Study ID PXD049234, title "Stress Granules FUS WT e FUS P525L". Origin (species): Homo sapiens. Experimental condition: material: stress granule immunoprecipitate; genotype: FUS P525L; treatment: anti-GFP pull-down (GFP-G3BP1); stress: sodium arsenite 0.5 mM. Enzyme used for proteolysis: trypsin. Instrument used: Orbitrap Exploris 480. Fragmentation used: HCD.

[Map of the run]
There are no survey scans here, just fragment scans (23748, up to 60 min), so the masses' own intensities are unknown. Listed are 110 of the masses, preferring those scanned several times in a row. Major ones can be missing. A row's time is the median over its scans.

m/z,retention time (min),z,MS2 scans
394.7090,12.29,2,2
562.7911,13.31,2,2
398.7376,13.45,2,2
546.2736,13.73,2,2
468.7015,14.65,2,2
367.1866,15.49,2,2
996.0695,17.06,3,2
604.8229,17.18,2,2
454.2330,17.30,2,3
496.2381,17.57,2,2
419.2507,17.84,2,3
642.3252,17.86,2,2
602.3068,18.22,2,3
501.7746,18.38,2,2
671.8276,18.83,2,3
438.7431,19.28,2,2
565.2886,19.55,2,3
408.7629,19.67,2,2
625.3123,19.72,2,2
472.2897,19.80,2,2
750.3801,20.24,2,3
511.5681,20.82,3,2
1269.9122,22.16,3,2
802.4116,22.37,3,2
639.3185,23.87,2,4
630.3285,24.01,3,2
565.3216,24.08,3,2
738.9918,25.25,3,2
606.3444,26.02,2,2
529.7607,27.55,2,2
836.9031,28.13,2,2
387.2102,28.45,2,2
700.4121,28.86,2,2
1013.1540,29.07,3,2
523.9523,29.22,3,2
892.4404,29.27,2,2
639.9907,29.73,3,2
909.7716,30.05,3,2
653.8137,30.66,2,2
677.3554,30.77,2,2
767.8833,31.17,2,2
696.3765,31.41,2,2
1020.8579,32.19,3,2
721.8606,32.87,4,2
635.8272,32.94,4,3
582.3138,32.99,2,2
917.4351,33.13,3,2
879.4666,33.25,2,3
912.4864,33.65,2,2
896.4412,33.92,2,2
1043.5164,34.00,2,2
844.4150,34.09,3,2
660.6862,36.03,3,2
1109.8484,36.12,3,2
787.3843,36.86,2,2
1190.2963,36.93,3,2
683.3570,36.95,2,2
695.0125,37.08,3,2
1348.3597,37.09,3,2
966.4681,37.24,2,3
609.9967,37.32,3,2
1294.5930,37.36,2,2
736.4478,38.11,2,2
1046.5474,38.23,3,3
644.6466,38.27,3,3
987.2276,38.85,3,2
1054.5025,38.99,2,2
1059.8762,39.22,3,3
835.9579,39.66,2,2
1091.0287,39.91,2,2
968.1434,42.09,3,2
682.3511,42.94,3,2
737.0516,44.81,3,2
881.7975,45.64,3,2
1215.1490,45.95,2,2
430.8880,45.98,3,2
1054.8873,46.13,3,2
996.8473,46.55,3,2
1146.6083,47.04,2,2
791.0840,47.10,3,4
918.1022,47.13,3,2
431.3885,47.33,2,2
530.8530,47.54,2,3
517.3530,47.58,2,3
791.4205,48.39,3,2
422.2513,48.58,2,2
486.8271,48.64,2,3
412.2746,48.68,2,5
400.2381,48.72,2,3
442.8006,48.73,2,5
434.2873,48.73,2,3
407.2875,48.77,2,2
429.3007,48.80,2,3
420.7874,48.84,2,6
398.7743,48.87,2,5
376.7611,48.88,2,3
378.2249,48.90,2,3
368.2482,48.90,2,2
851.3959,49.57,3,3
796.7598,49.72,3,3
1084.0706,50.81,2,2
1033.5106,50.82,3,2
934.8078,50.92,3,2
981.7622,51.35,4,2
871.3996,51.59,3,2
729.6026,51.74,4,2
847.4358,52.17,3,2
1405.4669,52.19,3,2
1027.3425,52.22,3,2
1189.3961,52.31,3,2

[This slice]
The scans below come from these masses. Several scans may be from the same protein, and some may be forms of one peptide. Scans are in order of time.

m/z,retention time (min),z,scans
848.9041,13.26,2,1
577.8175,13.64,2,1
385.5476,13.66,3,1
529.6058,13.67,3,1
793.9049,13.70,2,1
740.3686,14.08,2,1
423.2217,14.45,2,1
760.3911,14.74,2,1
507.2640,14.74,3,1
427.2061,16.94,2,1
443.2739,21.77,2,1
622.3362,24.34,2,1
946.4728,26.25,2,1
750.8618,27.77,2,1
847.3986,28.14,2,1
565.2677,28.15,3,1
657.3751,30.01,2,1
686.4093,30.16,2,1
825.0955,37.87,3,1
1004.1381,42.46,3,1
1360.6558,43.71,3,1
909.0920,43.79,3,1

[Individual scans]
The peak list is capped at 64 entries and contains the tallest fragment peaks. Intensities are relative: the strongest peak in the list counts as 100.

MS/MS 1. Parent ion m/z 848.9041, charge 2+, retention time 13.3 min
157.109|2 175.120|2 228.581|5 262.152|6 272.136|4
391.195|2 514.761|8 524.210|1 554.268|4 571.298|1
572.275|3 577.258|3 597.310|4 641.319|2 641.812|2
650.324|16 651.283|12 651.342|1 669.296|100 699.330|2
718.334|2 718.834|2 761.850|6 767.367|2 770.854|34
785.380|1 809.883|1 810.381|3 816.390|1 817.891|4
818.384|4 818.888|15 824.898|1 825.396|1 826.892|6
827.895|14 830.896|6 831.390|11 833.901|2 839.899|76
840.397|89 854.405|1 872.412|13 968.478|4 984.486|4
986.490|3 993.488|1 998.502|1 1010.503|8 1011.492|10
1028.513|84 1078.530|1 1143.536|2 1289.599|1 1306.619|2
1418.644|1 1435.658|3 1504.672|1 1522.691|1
Sequence: AGPGDRDPPTRGEESR
Probability correct: 90%
From: RNA-binding protein FXR2 (FXR2, P51116)
Identified fragments:
m/z 669.296: b7
m/z 840.397: p-NH3++
m/z 1028.513: y9
m/z 839.899: p-H2O++
m/z 650.324: y11++
m/z 651.283: b7-H2O
m/z 1011.492: y9-NH3
m/z 1010.503: y9-H2O
m/z 514.761: y9++
m/z 262.152: y2
m/z 761.850: b15++
m/z 554.268: b6
m/z 272.136: int DR
m/z 577.258: y5
m/z 572.275: y10++
m/z 1435.658: b14
m/z 391.195: y3
m/z 641.319: y11-H2O++
m/z 1143.536: y10
m/z 1306.619: b13
m/z 175.120: y1
m/z 641.812: y11-NH3++
m/z 718.834: b14++ iso1
m/z 699.330: y12-NH3++
m/z 718.334: b14++
m/z 157.109: y1-H2O
m/z 1418.644: b14-NH3
m/z 1504.672: b15-H2O
m/z 1522.691: b15
m/z 816.390: y7-H2O
m/z 1289.599: b13-NH3

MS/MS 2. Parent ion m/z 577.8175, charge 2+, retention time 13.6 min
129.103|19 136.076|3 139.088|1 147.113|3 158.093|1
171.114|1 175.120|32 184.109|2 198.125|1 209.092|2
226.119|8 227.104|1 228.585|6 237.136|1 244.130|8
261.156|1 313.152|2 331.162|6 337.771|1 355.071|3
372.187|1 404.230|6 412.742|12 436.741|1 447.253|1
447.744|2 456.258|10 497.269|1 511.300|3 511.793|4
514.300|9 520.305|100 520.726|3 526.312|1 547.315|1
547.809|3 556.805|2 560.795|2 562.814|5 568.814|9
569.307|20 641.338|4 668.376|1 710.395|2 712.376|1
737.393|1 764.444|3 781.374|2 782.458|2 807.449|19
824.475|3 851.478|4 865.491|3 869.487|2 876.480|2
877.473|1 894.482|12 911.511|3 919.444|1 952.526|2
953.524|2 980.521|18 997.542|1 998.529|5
Sequence: DKSPGRPLER
Probability correct: 99%
From: Citron Rho-interacting kinase (CIT, O14578)
Identified fragments:
m/z 520.305: y9++
m/z 175.120: y1
m/z 569.307: p-NH3++
m/z 807.449: y7-NH3
m/z 980.521: b9
m/z 894.482: y8-NH3
m/z 412.742: y7++
m/z 456.258: y8++
m/z 514.300: y4
m/z 568.814: p-H2O++
m/z 244.130: b2
m/z 226.119: b2-H2O
m/z 404.230: y7-NH3++
m/z 331.162: b3
m/z 511.793: y9-NH3++
m/z 851.478: b8
m/z 641.338: b6
m/z 824.475: y7
m/z 511.300: y9-H2O++
m/z 911.511: y8
m/z 710.395: y6-NH3
m/z 447.744: y8-NH3++
m/z 953.524: a9 iso1
m/z 313.152: b3-H2O
m/z 952.526: a9
m/z 447.253: y8-H2O++
m/z 158.093: y1-NH3
m/z 227.104: b2-NH3
m/z 497.269: y4-NH3

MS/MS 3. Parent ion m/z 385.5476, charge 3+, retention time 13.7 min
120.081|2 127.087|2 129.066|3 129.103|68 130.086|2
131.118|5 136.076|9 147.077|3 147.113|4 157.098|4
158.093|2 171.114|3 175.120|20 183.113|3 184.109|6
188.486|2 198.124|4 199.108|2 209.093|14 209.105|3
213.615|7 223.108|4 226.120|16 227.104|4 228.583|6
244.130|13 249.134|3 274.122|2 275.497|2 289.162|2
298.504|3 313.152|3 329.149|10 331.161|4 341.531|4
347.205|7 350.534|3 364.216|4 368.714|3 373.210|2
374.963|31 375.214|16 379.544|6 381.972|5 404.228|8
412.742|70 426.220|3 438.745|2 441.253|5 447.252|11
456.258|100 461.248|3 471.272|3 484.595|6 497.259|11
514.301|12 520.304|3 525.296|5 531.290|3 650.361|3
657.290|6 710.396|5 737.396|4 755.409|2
The same neutral mass as scan 2, in a different charge state and at about the same time. Shared peaks include scan 2's b2, b3, y1, y4, y7++, y8++ and y9++.
Sequence: DKSPGRPLER
Probability correct: 99%
From: Citron Rho-interacting kinase (CIT, O14578)
Identified fragments:
m/z 456.258: y8++
m/z 412.742: y7++
m/z 175.120: y1
m/z 226.120: b2-H2O
m/z 244.130: b2
m/z 514.301: y4
m/z 447.252: y8-H2O++
m/z 404.228: y7-NH3++
m/z 347.205: y9+++
m/z 379.544: p-H2O+++
m/z 710.396: y6-NH3
m/z 364.216: y6++
m/z 331.161: b3
m/z 227.104: b2-NH3
m/z 520.304: y9++
m/z 650.361: int PGRPLE
m/z 313.152: b3-H2O
m/z 275.497: y7+++
m/z 158.093: y1-NH3

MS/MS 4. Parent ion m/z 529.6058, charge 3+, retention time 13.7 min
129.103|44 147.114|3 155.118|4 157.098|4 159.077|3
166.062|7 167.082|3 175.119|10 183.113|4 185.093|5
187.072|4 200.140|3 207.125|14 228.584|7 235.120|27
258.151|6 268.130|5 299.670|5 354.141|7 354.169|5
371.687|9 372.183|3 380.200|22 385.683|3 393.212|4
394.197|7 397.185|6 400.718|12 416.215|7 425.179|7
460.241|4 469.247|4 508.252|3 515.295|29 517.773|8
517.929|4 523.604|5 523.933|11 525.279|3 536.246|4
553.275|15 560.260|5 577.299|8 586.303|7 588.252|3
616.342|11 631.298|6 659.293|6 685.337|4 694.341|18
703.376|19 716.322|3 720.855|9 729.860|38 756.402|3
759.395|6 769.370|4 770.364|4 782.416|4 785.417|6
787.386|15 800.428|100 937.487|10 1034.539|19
Sequence: KATDHPHPSTPATAR
Probability correct: 99%
From: Citron Rho-interacting kinase (CIT, O14578)
Identified fragments:
m/z 800.428: y8
m/z 729.860: y14++
m/z 515.295: y5
m/z 235.120: int HP
m/z 1034.539: y10
m/z 703.376: y7
m/z 694.341: y13++
m/z 553.275: b5
m/z 787.386: b7
m/z 207.125: int HP-CO
m/z 400.718: y8++
m/z 616.342: y6
m/z 523.933: p-NH3+++
m/z 175.119: y1
m/z 937.487: y9
m/z 720.855: y14-H2O++
m/z 577.299: y11-H2O++
m/z 517.773: y10++
m/z 416.215: b4
m/z 394.197: b7++
m/z 354.141: int TDH
m/z 586.303: y11++
m/z 425.179: int ATDH
m/z 258.151: y5++
m/z 759.395: a7
m/z 523.604: p-H2O+++
m/z 185.093: int PS
m/z 299.670: y6-H2O++
m/z 469.247: y9++
m/z 183.113: b2-NH3
m/z 536.246: b5-NH3
m/z 157.098: int PS-CO
m/z 782.416: y8-H2O
m/z 460.241: y9-H2O++
m/z 770.364: b7-NH3
m/z 685.337: y13-H2O++
m/z 769.370: b7-H2O
m/z 200.140: b2
m/z 167.082: int PS-H2O
m/z 525.279: a5
m/z 385.683: b7-NH3++

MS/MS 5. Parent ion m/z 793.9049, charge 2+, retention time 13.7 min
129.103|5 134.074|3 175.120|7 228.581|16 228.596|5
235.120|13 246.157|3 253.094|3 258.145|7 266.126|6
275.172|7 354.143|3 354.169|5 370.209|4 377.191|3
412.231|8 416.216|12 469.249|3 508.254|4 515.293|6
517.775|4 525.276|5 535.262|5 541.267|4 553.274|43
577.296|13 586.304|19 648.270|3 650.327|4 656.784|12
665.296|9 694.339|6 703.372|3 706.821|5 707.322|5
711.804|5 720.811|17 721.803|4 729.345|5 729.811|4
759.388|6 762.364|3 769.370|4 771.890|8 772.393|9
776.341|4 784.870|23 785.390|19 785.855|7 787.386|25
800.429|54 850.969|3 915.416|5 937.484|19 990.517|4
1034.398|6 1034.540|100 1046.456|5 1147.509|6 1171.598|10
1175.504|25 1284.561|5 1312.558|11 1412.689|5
Same neutral mass as scan 4, in a different charge state and at about the same time. Shared peaks include that scan's y7, y8, y9, y9++, y10, y10++, y11++ and y13++.
Sequence: KATDHPHPSTPATAR
Probability correct: 99%
From: Citron Rho-interacting kinase (CIT, O14578)
Identified fragments:
m/z 1034.540: y10
m/z 800.429: y8
m/z 553.274: b5
m/z 787.386: b7
m/z 785.390: p-NH3++
m/z 586.304: y11++
m/z 937.484: y9
m/z 235.120: int HP
m/z 577.296: y11-H2O++
m/z 416.216: b4
m/z 1171.598: y11
m/z 175.120: y1
m/z 694.339: y13++
m/z 515.293: y5
m/z 759.388: a7
m/z 535.262: b5-H2O
m/z 525.276: a5
m/z 1412.689: b14
m/z 517.775: y10++
m/z 769.370: b7-H2O
m/z 650.327: b6
m/z 354.143: int TDH
m/z 469.249: y9++
m/z 703.372: y7
m/z 246.157: y2
m/z 253.094: int DH

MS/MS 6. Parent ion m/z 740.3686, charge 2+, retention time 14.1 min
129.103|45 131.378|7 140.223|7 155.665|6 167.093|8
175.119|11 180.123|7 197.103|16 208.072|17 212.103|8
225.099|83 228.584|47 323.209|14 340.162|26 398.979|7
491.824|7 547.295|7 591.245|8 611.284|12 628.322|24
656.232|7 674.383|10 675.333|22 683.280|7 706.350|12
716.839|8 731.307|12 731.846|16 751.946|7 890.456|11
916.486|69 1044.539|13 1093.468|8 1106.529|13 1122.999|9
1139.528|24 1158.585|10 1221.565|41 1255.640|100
Sequence: SHPNQPLSQTQSR
Probability correct: 99%
From: Tetratricopeptide repeat protein 31 (TTC31, Q49AM3)
Identified fragments:
m/z 1255.640: y11
m/z 225.099: b2
m/z 916.486: y8
m/z 340.162: int PNQ
m/z 628.322: y11++
m/z 197.103: a2
m/z 731.846: p-NH3++
m/z 1044.539: y9
m/z 706.350: y6
m/z 175.119: y1
m/z 1158.585: y10
m/z 212.103: int PN

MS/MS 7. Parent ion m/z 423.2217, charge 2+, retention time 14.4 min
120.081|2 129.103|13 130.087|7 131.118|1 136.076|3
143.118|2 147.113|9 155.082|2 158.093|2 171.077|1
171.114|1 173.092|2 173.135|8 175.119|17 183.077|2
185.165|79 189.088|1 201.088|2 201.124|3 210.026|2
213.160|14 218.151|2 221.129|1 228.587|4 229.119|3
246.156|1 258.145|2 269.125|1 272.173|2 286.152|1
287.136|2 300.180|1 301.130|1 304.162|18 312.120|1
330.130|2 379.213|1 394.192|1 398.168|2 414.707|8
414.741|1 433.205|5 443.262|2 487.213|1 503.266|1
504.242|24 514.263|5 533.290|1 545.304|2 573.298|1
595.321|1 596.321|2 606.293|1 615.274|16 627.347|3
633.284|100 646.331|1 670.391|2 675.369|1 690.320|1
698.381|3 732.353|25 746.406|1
Sequence: LVEAEER
Probability correct: 99%
From: a variant or close relative of Citron Rho-interacting kinase (CIT, O14578)
Identified fragments:
m/z 633.284: y5
m/z 185.165: a2
m/z 732.353: y6
m/z 504.242: y4
m/z 304.162: y2
m/z 175.119: y1
m/z 615.274: y5-H2O
m/z 213.160: b2
m/z 414.707: p-NH3++
m/z 433.205: y3
m/z 229.119: int VE
m/z 201.124: int VE-CO
m/z 158.093: y1-NH3
m/z 287.136: y2-NH3
m/z 183.077: int EA-H2O
m/z 173.092: int EA-CO
m/z 330.130: int EAE
m/z 201.088: int EA
m/z 312.120: int EAE-H2O
m/z 286.152: y2-H2O
m/z 487.213: y4-NH3

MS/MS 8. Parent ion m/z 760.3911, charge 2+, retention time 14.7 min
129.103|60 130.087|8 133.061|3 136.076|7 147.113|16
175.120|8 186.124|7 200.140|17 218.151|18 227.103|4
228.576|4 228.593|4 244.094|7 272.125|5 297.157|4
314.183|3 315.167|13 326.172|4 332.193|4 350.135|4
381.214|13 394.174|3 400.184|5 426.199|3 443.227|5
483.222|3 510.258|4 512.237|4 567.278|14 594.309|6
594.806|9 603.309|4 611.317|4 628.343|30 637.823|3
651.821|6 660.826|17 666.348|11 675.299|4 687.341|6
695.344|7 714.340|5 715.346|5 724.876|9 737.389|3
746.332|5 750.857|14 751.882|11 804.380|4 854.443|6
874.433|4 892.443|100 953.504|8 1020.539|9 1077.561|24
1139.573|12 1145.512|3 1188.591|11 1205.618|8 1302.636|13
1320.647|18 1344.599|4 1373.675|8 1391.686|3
Sequence: AKDQGKPEVGEYAK
Probability correct: 99%
From: Citron Rho-interacting kinase (CIT, O14578)
Identified fragments:
m/z 892.443: y8
m/z 129.103: y1-H2O
m/z 628.343: b6
m/z 1077.561: y10
m/z 218.151: y2
m/z 1320.647: y12
m/z 660.826: y12++
m/z 200.140: b2
m/z 147.113: y1
m/z 567.278: y5
m/z 381.214: y3
m/z 315.167: b3
m/z 1302.636: b12
m/z 1139.573: b11
m/z 751.882: p-NH3++
m/z 666.348: y6
m/z 1188.591: y11-NH3
m/z 594.806: y11-NH3++
m/z 1020.539: y9
m/z 724.876: y13++
m/z 1205.618: y11
m/z 130.087: y1-NH3
m/z 953.504: b9
m/z 1373.675: b13
m/z 186.124: int GK
m/z 136.076: imm(Y)
m/z 244.094: int DQ
m/z 594.309: y11-H2O++
m/z 854.443: b8
m/z 651.821: b12++
m/z 687.341: b13++
m/z 443.227: b4
m/z 611.317: b6-NH3
m/z 297.157: b3-H2O
m/z 675.299: int PEVGEY
m/z 227.103: int PE
m/z 326.172: int PEV
m/z 603.309: y11++
m/z 512.237: int PEVGE
m/z 874.433: y8-H2O
m/z 510.258: y4
m/z 350.135: int GEY
m/z 426.199: b4-NH3
m/z 314.183: int QGK
m/z 483.222: b5-NH3

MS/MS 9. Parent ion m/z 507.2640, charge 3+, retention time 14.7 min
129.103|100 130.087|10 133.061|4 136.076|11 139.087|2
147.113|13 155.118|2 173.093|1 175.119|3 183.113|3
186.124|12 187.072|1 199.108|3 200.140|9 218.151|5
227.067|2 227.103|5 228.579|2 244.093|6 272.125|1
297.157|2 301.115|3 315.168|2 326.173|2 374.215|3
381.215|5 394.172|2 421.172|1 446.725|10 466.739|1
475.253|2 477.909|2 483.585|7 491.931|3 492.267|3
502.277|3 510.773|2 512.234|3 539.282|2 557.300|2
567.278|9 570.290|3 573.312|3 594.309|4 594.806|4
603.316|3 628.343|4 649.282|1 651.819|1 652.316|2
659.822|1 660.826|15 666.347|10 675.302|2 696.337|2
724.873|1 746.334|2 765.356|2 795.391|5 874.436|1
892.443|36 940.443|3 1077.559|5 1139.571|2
Same neutral mass as scan 8, in a different charge state and at about the same time. Shared peaks include that scan's y3, y5, y6, y8, y10, y11++, y12++ and y13++.
Sequence: AKDQGKPEVGEYAK
Probability correct: 99%
From: Citron Rho-interacting kinase (CIT, O14578)
Identified fragments:
m/z 129.103: y1-H2O
m/z 892.443: y8
m/z 660.826: y12++
m/z 147.113: y1
m/z 186.124: int GK
m/z 136.076: imm(Y)
m/z 130.087: y1-NH3
m/z 446.725: y8++
m/z 666.347: y6
m/z 567.278: y5
m/z 200.140: b2
m/z 483.585: y13+++
m/z 244.093: int DQ
m/z 218.151: y2
m/z 227.103: int PE
m/z 795.391: y7
m/z 381.215: y3
m/z 1077.559: y10
m/z 628.343: b6
m/z 594.806: y11-NH3++
m/z 594.309: y11-H2O++
m/z 183.113: b2-NH3
m/z 301.115: int DQG
m/z 603.316: y11++
m/z 199.108: int PE-CO
m/z 570.290: b11++
m/z 512.234: int PEVGE
m/z 315.168: b3
m/z 326.173: int PEV
m/z 652.316: y12-NH3++
m/z 675.302: int PEVGEY
m/z 510.773: y9++
m/z 297.157: b3-H2O
m/z 539.282: y10++
m/z 1139.571: b11
m/z 651.819: b12++
m/z 724.873: y13++
m/z 874.436: y8-H2O
m/z 187.072: int GE
m/z 421.172: int GEYA

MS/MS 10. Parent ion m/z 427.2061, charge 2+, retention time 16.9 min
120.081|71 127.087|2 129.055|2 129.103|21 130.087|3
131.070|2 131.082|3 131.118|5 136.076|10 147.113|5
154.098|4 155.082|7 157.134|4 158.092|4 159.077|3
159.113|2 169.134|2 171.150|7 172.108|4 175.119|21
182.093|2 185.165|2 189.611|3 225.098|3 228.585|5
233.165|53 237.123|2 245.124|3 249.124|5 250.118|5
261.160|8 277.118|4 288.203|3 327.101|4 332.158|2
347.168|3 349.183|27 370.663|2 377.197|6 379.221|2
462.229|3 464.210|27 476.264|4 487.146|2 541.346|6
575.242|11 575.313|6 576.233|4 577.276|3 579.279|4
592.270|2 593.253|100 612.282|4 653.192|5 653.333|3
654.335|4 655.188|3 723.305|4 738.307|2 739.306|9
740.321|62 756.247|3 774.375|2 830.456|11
Sequence: LFEDSSR
Probability correct: 99%
From: Citron Rho-interacting kinase (CIT, O14578)
Identified fragments:
m/z 593.253: y5
m/z 120.081: imm(F)
m/z 740.321: y6
m/z 233.165: a2
m/z 349.183: y3
m/z 464.210: y4
m/z 175.119: y1
m/z 575.242: y5-H2O
m/z 261.160: b2
m/z 249.124: int FE-CO
m/z 277.118: int FE
m/z 158.092: y1-NH3
m/z 245.124: y2-NH3
m/z 332.158: y3-NH3
m/z 370.663: y6++

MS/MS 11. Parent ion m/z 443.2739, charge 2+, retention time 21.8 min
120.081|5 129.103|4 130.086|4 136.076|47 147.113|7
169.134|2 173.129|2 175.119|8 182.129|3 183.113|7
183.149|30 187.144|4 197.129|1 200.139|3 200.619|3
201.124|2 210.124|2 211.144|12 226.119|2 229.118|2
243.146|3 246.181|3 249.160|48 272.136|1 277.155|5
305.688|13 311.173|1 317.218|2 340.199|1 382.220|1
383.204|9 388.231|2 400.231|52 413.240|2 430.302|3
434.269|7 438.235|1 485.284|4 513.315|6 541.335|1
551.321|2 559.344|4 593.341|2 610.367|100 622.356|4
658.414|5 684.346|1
Sequence: QVVELAVK
Probability correct: 90%
From: Citron Rho-interacting kinase (CIT, O14578)
Identified fragments:
m/z 434.269: p-H2O++
m/z 147.113: y1
m/z 658.414: y6
m/z 559.344: y5
m/z 129.103: y1-H2O
m/z 622.356: b6-H2O
m/z 130.086: y1-NH3
m/z 200.139: a2
m/z 430.302: y4
m/z 246.181: y2
m/z 551.321: b5-H2O
m/z 317.218: y3
m/z 210.124: b2-H2O
m/z 541.335: y5-H2O
m/z 438.235: b4-H2O

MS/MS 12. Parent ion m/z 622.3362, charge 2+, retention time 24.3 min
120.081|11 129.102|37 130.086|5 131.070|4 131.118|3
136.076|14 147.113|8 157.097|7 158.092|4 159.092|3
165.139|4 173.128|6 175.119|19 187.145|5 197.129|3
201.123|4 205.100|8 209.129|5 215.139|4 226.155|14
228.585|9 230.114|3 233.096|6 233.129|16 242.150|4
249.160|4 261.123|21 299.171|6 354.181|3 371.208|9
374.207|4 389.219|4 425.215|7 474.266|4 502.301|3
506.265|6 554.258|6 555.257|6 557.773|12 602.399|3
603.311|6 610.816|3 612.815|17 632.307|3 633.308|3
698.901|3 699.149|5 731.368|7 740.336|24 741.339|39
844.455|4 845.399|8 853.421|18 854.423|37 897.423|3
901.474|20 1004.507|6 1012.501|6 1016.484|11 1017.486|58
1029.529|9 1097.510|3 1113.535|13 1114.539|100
Sequence: LTQGLQEALDR
Probability correct: 99%
From: Citron Rho-interacting kinase (CIT, O14578)
Identified fragments:
m/z 901.474: y8
m/z 175.119: y1
m/z 1029.529: y9
m/z 731.368: y6
m/z 506.265: y9-H2O++
m/z 603.311: y5
m/z 1012.501: y9-NH3
m/z 187.145: a2
m/z 844.455: y7
m/z 215.139: b2
m/z 158.092: y1-NH3
m/z 474.266: y4
m/z 197.129: b2-H2O

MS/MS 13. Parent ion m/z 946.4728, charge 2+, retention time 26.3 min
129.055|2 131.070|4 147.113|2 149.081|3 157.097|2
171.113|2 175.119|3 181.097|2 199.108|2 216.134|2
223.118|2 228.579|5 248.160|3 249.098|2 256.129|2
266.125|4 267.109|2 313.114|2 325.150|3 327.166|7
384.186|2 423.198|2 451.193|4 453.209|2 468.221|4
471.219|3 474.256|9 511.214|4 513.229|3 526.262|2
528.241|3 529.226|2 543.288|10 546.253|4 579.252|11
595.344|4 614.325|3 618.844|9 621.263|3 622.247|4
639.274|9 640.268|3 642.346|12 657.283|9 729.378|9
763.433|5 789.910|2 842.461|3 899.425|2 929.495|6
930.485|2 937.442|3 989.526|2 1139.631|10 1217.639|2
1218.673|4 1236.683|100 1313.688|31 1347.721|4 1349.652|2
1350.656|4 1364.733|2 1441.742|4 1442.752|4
Sequence: SPEHQPSAMSLLAPPSSR
Probability correct: 90%
From: Citron Rho-interacting kinase (CIT, O14578)
Identified fragments:
m/z 1313.688: y13
m/z 579.252: b5
m/z 543.288: y5
m/z 1442.752: y14 iso1
m/z 451.193: b4
m/z 1441.742: y14
m/z 1350.656: b13 iso1
m/z 614.325: y6
m/z 175.119: y1
m/z 1349.652: b13
m/z 423.198: a4
m/z 789.910: y15++
m/z 526.262: y5-NH3
m/z 157.097: a2

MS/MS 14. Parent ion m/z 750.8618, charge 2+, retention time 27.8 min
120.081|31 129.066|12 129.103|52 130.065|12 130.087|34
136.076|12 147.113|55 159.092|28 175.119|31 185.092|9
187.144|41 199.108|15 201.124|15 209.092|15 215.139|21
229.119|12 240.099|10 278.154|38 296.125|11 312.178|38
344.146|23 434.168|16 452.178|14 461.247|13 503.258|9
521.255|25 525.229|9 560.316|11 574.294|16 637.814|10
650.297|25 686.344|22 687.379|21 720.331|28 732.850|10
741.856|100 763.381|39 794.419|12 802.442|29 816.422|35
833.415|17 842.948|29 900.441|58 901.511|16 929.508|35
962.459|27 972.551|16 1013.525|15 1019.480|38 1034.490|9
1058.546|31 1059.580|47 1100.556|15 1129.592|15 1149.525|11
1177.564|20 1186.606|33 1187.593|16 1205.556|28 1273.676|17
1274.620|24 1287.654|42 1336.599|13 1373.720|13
Sequence: EPSSSLHLEGWMK
Probability correct: 99%
From: Citron Rho-interacting kinase (CIT, O14578)
Identified fragments:
m/z 741.856: p-H2O++
m/z 900.441: y7
m/z 147.113: y1
m/z 129.103: y1-H2O
m/z 763.381: y6
m/z 278.154: y2
m/z 1019.480: b10-H2O
m/z 130.087: y1-NH3
m/z 720.331: b7-H2O
m/z 1205.556: b11-H2O
m/z 159.092: imm(W)
m/z 962.459: b9-H2O
m/z 521.255: y4
m/z 650.297: y5
m/z 1274.620: y11
m/z 686.344: y12++
m/z 833.415: b8-H2O
m/z 1187.593: y10
m/z 209.092: b2-H2O
m/z 1013.525: y8
m/z 199.108: a2
m/z 201.124: int SL
m/z 1100.556: y9
m/z 1336.599: b12-H2O
m/z 296.125: b3-H2O
m/z 637.814: y11++
m/z 185.092: int PS

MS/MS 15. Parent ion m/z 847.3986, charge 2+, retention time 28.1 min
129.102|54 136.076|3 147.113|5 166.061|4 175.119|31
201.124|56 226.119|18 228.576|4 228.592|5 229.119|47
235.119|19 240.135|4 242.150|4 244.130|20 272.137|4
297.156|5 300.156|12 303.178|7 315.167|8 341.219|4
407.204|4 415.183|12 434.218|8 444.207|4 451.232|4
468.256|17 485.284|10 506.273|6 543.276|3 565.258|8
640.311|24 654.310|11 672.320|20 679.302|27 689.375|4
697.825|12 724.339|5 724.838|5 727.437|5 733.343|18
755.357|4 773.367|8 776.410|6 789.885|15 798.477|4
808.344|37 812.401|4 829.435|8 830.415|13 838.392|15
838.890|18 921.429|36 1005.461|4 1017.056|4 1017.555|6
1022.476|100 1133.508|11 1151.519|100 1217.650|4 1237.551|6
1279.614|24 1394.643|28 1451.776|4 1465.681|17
Sequence: DLADKETLENMMQR
Probability correct: 99%
From: Citron Rho-interacting kinase (CIT, O14578)
Identified fragments:
m/z 1151.519: y9
m/z 1022.476: y8
m/z 201.124: a2
m/z 229.119: b2
m/z 808.344: y6
m/z 921.429: y7
m/z 175.119: y1
m/z 1394.643: y11
m/z 679.302: y5
m/z 1279.614: y10
m/z 640.311: y10++
m/z 672.320: b6
m/z 244.130: int DK
m/z 838.890: p-NH3++
m/z 733.343: y12++
m/z 1465.681: y12
m/z 838.392: p-H2O++
m/z 789.885: y13++
m/z 697.825: y11++
m/z 300.156: b3
m/z 415.183: b4
m/z 654.310: b6-H2O
m/z 1133.508: y9-H2O
m/z 434.218: y3
m/z 773.367: b7
m/z 565.258: y4
m/z 315.167: int ADK
m/z 303.178: y2
m/z 724.838: y12-H2O++ iso1
m/z 724.339: y12-H2O++
m/z 444.207: int ADKE
m/z 755.357: b7-H2O
m/z 543.276: b5

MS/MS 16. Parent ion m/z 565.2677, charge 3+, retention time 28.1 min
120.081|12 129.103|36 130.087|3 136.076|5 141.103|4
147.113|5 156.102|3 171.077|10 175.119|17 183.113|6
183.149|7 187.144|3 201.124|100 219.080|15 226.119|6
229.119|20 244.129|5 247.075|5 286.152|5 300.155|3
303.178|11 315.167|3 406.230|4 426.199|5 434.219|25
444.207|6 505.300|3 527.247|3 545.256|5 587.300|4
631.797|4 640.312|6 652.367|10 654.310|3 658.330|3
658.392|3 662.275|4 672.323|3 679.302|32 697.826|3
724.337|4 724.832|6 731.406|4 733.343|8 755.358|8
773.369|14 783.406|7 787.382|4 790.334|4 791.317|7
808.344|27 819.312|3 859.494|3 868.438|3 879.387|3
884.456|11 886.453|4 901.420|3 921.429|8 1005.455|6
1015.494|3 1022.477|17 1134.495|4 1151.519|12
Same neutral mass as scan 15, in a different charge state and at about the same time. Recurring here: scan 15's y5, y6, y7, y8, y9, y10++, y11++ and y12++.
Sequence: DLADKETLENMMQR
Probability correct: 99%
From: Citron Rho-interacting kinase (CIT, O14578)
Identified fragments:
m/z 201.124: a2
m/z 679.302: y5
m/z 808.344: y6
m/z 434.219: y3
m/z 229.119: b2
m/z 1022.477: y8
m/z 175.119: y1
m/z 773.369: b7
m/z 1151.519: y9
m/z 303.178: y2
m/z 921.429: y7
m/z 733.343: y12++
m/z 755.358: b7-H2O
m/z 791.317: y6-NH3
m/z 640.312: y10++
m/z 724.832: y12-NH3++
m/z 444.207: int ADKE
m/z 1005.455: y8-NH3
m/z 244.129: int DK
m/z 286.152: y2-NH3
m/z 662.275: y5-NH3
m/z 790.334: y6-H2O
m/z 886.453: b8
m/z 1134.495: y9-NH3
m/z 724.337: y12-H2O++
m/z 631.797: y10-NH3++
m/z 672.323: b6
m/z 654.310: b6-H2O
m/z 1015.494: b9
m/z 868.438: b8-H2O
m/z 315.167: int ADK
m/z 697.826: y11++
m/z 300.155: b3

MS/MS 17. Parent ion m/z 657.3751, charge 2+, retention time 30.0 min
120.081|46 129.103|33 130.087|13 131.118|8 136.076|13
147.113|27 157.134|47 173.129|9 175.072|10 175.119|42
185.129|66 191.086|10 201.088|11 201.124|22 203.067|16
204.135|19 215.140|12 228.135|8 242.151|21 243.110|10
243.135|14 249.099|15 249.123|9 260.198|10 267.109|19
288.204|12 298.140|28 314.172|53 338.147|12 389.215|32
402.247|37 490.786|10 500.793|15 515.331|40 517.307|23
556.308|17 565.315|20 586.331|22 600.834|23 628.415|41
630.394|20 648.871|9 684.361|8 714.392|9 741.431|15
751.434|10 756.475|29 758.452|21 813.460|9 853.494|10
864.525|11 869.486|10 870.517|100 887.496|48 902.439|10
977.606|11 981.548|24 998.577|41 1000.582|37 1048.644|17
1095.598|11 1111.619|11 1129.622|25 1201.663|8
Sequence: LAELEQLKGQGK
Probability correct: 99%
From: Vimentin (VIM, P08670)
Identified fragments:
m/z 185.129: b2
m/z 314.172: b3
m/z 887.496: y8
m/z 157.134: a2
m/z 1000.582: y9
m/z 129.103: y1-H2O
m/z 389.215: y4
m/z 147.113: y1
m/z 1129.622: y10
m/z 600.834: y11++
m/z 517.307: y5
m/z 758.452: y7
m/z 565.315: y10++
m/z 630.394: y6
m/z 204.135: y2
m/z 741.431: y7-NH3
m/z 500.793: y9++
m/z 130.087: y1-NH3
m/z 1111.619: y10-H2O
m/z 869.486: y8-H2O
m/z 243.110: int GQG
m/z 684.361: b6

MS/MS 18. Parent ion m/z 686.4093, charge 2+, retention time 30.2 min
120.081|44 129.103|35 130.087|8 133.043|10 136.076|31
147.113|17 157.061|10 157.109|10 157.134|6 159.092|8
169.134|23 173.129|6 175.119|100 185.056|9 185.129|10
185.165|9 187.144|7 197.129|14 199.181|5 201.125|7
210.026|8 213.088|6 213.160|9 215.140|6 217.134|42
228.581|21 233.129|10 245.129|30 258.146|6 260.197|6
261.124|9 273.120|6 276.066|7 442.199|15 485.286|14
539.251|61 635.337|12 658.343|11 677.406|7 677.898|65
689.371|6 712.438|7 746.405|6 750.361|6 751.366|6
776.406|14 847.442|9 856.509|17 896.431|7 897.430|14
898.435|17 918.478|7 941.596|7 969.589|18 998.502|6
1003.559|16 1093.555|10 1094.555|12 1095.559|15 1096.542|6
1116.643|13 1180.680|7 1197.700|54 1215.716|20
Sequence: RVLGFSPVIIDR
Probability correct: 99%
From: Isoform 2 of Caspase recruitment domain-containing protein 19 (CARD19, Q96LW7-2)
Identified fragments:
m/z 175.119: y1
m/z 677.898: p-NH3++
m/z 1197.700: b11
m/z 120.081: imm(F)
m/z 1215.716: y11
m/z 969.589: b9
m/z 856.509: b8
m/z 1003.559: y9
m/z 1116.643: y10
m/z 157.109: y1-H2O
m/z 1180.680: b11-NH3
m/z 677.406: p-H2O++
m/z 941.596: a9
m/z 712.438: y6
m/z 273.120: y2-NH3

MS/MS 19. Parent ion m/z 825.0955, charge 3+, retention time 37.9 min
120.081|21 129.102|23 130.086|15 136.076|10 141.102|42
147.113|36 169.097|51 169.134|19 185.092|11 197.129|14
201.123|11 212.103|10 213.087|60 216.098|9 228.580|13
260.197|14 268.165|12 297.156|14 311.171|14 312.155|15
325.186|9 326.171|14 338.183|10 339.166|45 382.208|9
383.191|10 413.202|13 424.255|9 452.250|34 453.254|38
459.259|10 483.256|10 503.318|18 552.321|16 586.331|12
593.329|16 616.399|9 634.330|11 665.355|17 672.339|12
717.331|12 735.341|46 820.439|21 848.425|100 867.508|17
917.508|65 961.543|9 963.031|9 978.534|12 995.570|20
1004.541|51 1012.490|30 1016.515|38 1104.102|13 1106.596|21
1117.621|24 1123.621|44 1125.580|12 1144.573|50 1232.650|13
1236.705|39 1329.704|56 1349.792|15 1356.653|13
Sequence: (-17.03)-QSLAQSHLPAQPDISPNIFEAVK
Probability correct: 99%
From: Citron Rho-interacting kinase (CIT, O14578)
Identified fragments:
m/z 848.425: b8
m/z 917.508: y8
m/z 213.087: int PD
m/z 1329.704: y12
m/z 1004.541: y9
m/z 1144.573: b11
m/z 735.341: b7
m/z 1016.515: b10
m/z 147.113: y1
m/z 1117.621: y10
m/z 129.102: y1-H2O
m/z 120.081: imm(F)
m/z 665.355: y12++
m/z 593.329: y5
m/z 312.155: b3
m/z 130.086: y1-NH3
m/z 326.171: int PDI
m/z 297.156: int PAQ
m/z 1232.650: y11
m/z 413.202: int PDIS
m/z 1356.653: b13
m/z 672.339: int PNIFEA
m/z 717.331: b7-H2O
m/z 201.123: int SL
m/z 185.092: int SP
m/z 459.259: y8++
m/z 383.191: b4
m/z 338.183: int SHL
m/z 212.103: int PN
m/z 325.186: int PNI
m/z 216.098: int QS
Probably mixed in: APVNTAELTDLLIQQNHIGSVIK, 3+, precursor 825.46. Ions: b2 169.097, y2 260.197, b3 268.165, b4 382.208, b5 483.256, y5 503.318, y6 616.399, y8 867.508, b10 1012.490, y10 1123.621, b11 1125.580, y11 1236.705, y12 1349.792

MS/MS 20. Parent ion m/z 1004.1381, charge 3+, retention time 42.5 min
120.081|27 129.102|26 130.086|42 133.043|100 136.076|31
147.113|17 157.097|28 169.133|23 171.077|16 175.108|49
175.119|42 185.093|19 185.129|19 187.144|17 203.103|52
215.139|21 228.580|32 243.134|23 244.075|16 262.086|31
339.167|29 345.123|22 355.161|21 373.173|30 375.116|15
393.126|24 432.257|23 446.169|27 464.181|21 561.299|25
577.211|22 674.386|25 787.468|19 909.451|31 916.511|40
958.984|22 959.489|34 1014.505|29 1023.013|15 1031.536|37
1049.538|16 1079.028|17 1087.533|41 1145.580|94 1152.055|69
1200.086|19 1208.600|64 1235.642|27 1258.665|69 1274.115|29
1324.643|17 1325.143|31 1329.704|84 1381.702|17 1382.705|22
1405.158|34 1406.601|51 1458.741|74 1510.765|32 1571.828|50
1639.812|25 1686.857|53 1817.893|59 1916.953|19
Sequence: TTC(+57.02)TMLEEQVMDLEALNDELLEKER
Probability correct: 99%
From: Citron Rho-interacting kinase (CIT, O14578)
Identified fragments:
m/z 133.043: imm(C(cam))
m/z 1145.580: y9
m/z 1329.704: y11
m/z 1458.741: y12
m/z 1152.055: y19++
m/z 1258.665: y10
m/z 1208.600: y20++
m/z 1817.893: y15
m/z 1686.857: y14
m/z 203.103: b2
m/z 1571.828: y13
m/z 175.108: a2
m/z 175.119: y1
m/z 1087.533: y18++
m/z 916.511: y7
m/z 1031.536: y8
m/z 959.489: y16++ iso1
m/z 262.086: int TC(+57.02)
m/z 1325.143: y22++ iso1
m/z 909.451: y15++
m/z 1014.505: y8-NH3
m/z 1274.115: y21++
m/z 446.169: b4-H2O
m/z 674.386: y5
m/z 561.299: y4
m/z 393.126: int C(+57.02)TM
m/z 432.257: y3
m/z 243.134: int LE
m/z 577.211: b5-H2O
m/z 958.984: y16++
m/z 345.123: b3-H2O
m/z 464.181: b4
m/z 215.139: int LE-CO
m/z 185.129: int AL
m/z 1200.086: y20-NH3++
m/z 1916.953: y16
m/z 787.468: y6
m/z 185.093: b2-H2O
m/z 1324.643: y22++
m/z 1079.028: y18-NH3++
m/z 244.075: int TC(+57.02)-H2O
m/z 375.116: int C(+57.02)TM-H2O
m/z 1023.013: y17++

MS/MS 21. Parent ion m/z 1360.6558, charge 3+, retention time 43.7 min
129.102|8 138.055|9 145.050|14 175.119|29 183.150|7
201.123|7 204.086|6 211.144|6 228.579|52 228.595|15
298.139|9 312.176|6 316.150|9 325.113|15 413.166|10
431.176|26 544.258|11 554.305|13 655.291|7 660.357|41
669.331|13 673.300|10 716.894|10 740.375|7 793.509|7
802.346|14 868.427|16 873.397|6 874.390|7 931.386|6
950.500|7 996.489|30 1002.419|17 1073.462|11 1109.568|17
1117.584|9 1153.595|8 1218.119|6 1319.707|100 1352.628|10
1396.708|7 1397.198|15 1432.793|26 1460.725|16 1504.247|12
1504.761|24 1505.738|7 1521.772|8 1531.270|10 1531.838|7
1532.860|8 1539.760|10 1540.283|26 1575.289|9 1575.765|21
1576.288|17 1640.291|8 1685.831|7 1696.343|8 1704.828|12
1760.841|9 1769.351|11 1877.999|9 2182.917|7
Sequence: DSLDLEEEAASGASSALEAGGSSGLEDVLPLLQQADELHR
Probability correct: 99%
From: Regulator of microtubule dynamics protein 3 (RMDN3, Q96TC7)
Identified fragments:
m/z 1319.707: y11
m/z 660.357: y11++
m/z 996.489: y8
m/z 175.119: y1
m/z 1432.793: y12
m/z 431.176: b4
m/z 1504.761: y30++ iso1
m/z 1002.419: b9
m/z 1109.568: y9
m/z 868.427: y7
m/z 1460.725: y29++
m/z 1397.198: y27++ iso1
m/z 802.346: b7
m/z 554.305: y4
m/z 669.331: y5
m/z 1504.247: y30++
m/z 544.258: b5
m/z 1073.462: b10
m/z 1539.760: y31++
m/z 716.894: y12++
m/z 673.300: b6
m/z 1531.270: y31-NH3++
m/z 413.166: b4-H2O
m/z 316.150: b3
m/z 1117.584: y21++
m/z 1575.289: y32++
m/z 298.139: b3-H2O
m/z 740.375: y6
m/z 655.291: b6-H2O
m/z 1531.838: y13
m/z 183.150: int LP-CO
m/z 1396.708: y27++
m/z 201.123: int SL
m/z 931.386: b8
m/z 211.144: int LP
m/z 312.176: y2

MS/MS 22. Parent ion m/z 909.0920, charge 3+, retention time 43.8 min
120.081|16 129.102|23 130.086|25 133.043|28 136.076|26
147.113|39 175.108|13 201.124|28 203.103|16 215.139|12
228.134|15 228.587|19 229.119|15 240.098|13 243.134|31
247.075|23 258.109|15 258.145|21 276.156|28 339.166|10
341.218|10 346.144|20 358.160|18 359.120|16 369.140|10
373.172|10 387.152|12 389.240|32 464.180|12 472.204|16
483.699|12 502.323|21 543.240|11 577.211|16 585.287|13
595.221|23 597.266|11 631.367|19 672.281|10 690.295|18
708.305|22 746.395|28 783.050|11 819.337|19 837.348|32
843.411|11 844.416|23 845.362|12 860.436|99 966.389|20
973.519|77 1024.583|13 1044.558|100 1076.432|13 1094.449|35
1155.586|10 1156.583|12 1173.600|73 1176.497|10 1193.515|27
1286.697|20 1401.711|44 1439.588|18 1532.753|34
Against scan 20, this peptide measures about 285.14 Da lighter. Shared peaks include that scan's b2 and b4. Moved by the same mass: scan 20's y3 to 147.113 (y1 here), y4 to 276.156 (y2 here), y5 to 389.240 (y3 here), y6 to 502.323 (y4 here), y7 to 631.367 (y5 here).
Sequence: TTC(+57.02)TMLEEQVMDLEALNDELLEK
Probability correct: 99%
From: Citron Rho-interacting kinase (CIT, O14578)
Identified fragments:
m/z 1044.558: y9
m/z 860.436: y7
m/z 973.519: y8
m/z 1173.600: y10
m/z 1401.711: y12
m/z 147.113: y1
m/z 1094.449: b9
m/z 1532.753: y13
m/z 389.240: y3
m/z 837.348: b7
m/z 243.134: int LE
m/z 133.043: imm(C(cam))
m/z 746.395: y6
m/z 276.156: y2
m/z 201.124: int DL-CO
m/z 1193.515: b10
m/z 130.086: y1-NH3
m/z 247.075: int MD
m/z 129.102: y1-H2O
m/z 595.221: b5
m/z 708.305: b6
m/z 258.145: y2-H2O
m/z 502.323: y4
m/z 346.144: int VMD
m/z 966.389: b8
m/z 631.367: y5
m/z 819.337: b7-H2O
m/z 358.160: int DLE
m/z 690.295: b6-H2O
m/z 1439.588: b12
m/z 472.204: int LNDE
m/z 203.103: b2
m/z 359.120: int NDE
m/z 577.211: b5-H2O
m/z 228.134: int QV
m/z 258.109: int EQ
m/z 229.119: int DL
m/z 240.098: int EQ-H2O
m/z 1076.432: b9-H2O
m/z 175.108: a2
m/z 1156.583: y10-NH3
m/z 464.180: b4
m/z 387.152: int EEQ
m/z 215.139: int LE-CO
m/z 843.411: y7-NH3
m/z 1155.586: y10-H2O
m/z 1176.497: b10-NH3
m/z 369.140: int EEQ-H2O

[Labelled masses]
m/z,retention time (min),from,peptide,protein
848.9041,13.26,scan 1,AGPGDRDPPTRGEESR,FXR2
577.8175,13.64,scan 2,DKSPGRPLER,CIT
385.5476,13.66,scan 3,DKSPGRPLER,CIT
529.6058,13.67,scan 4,KATDHPHPSTPATAR,CIT
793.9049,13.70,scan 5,KATDHPHPSTPATAR,CIT
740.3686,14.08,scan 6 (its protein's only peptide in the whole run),SHPNQPLSQTQSR,TTC31 (rests on one peptide)
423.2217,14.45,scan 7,LVEAEER,a variant or close relative of CIT
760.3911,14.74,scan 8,AKDQGKPEVGEYAK,CIT
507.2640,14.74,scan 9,AKDQGKPEVGEYAK,CIT
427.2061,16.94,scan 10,LFEDSSR,CIT
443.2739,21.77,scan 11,QVVELAVK,CIT
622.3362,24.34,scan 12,LTQGLQEALDR,CIT
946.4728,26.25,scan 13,SPEHQPSAMSLLAPPSSR,CIT
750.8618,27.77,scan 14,EPSSSLHLEGWMK,CIT
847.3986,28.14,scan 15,DLADKETLENMMQR,CIT
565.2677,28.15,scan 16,DLADKETLENMMQR,CIT
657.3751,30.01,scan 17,LAELEQLKGQGK,VIM
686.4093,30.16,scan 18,RVLGFSPVIIDR,CARD19
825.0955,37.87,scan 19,(-17.03)-QSLAQSHLPAQPDISPNIFEAVK,CIT
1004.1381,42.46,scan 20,TTC(+57.02)TMLEEQVMDLEALNDELLEKER,CIT
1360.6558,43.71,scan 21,DSLDLEEEAASGASSALEAGGSSGLEDVLPLLQQADELHR,RMDN3
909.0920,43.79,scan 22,TTC(+57.02)TMLEEQVMDLEALNDELLEK,CIT

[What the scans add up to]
- Scans 2, 3, 4, 5, 7, 8, 9, 10, 11, 12, 13, 14, 15, 16, 19, 20 and 22: 13 peptides of Citron Rho-interacting kinase (CIT, O14578) or of its close relatives.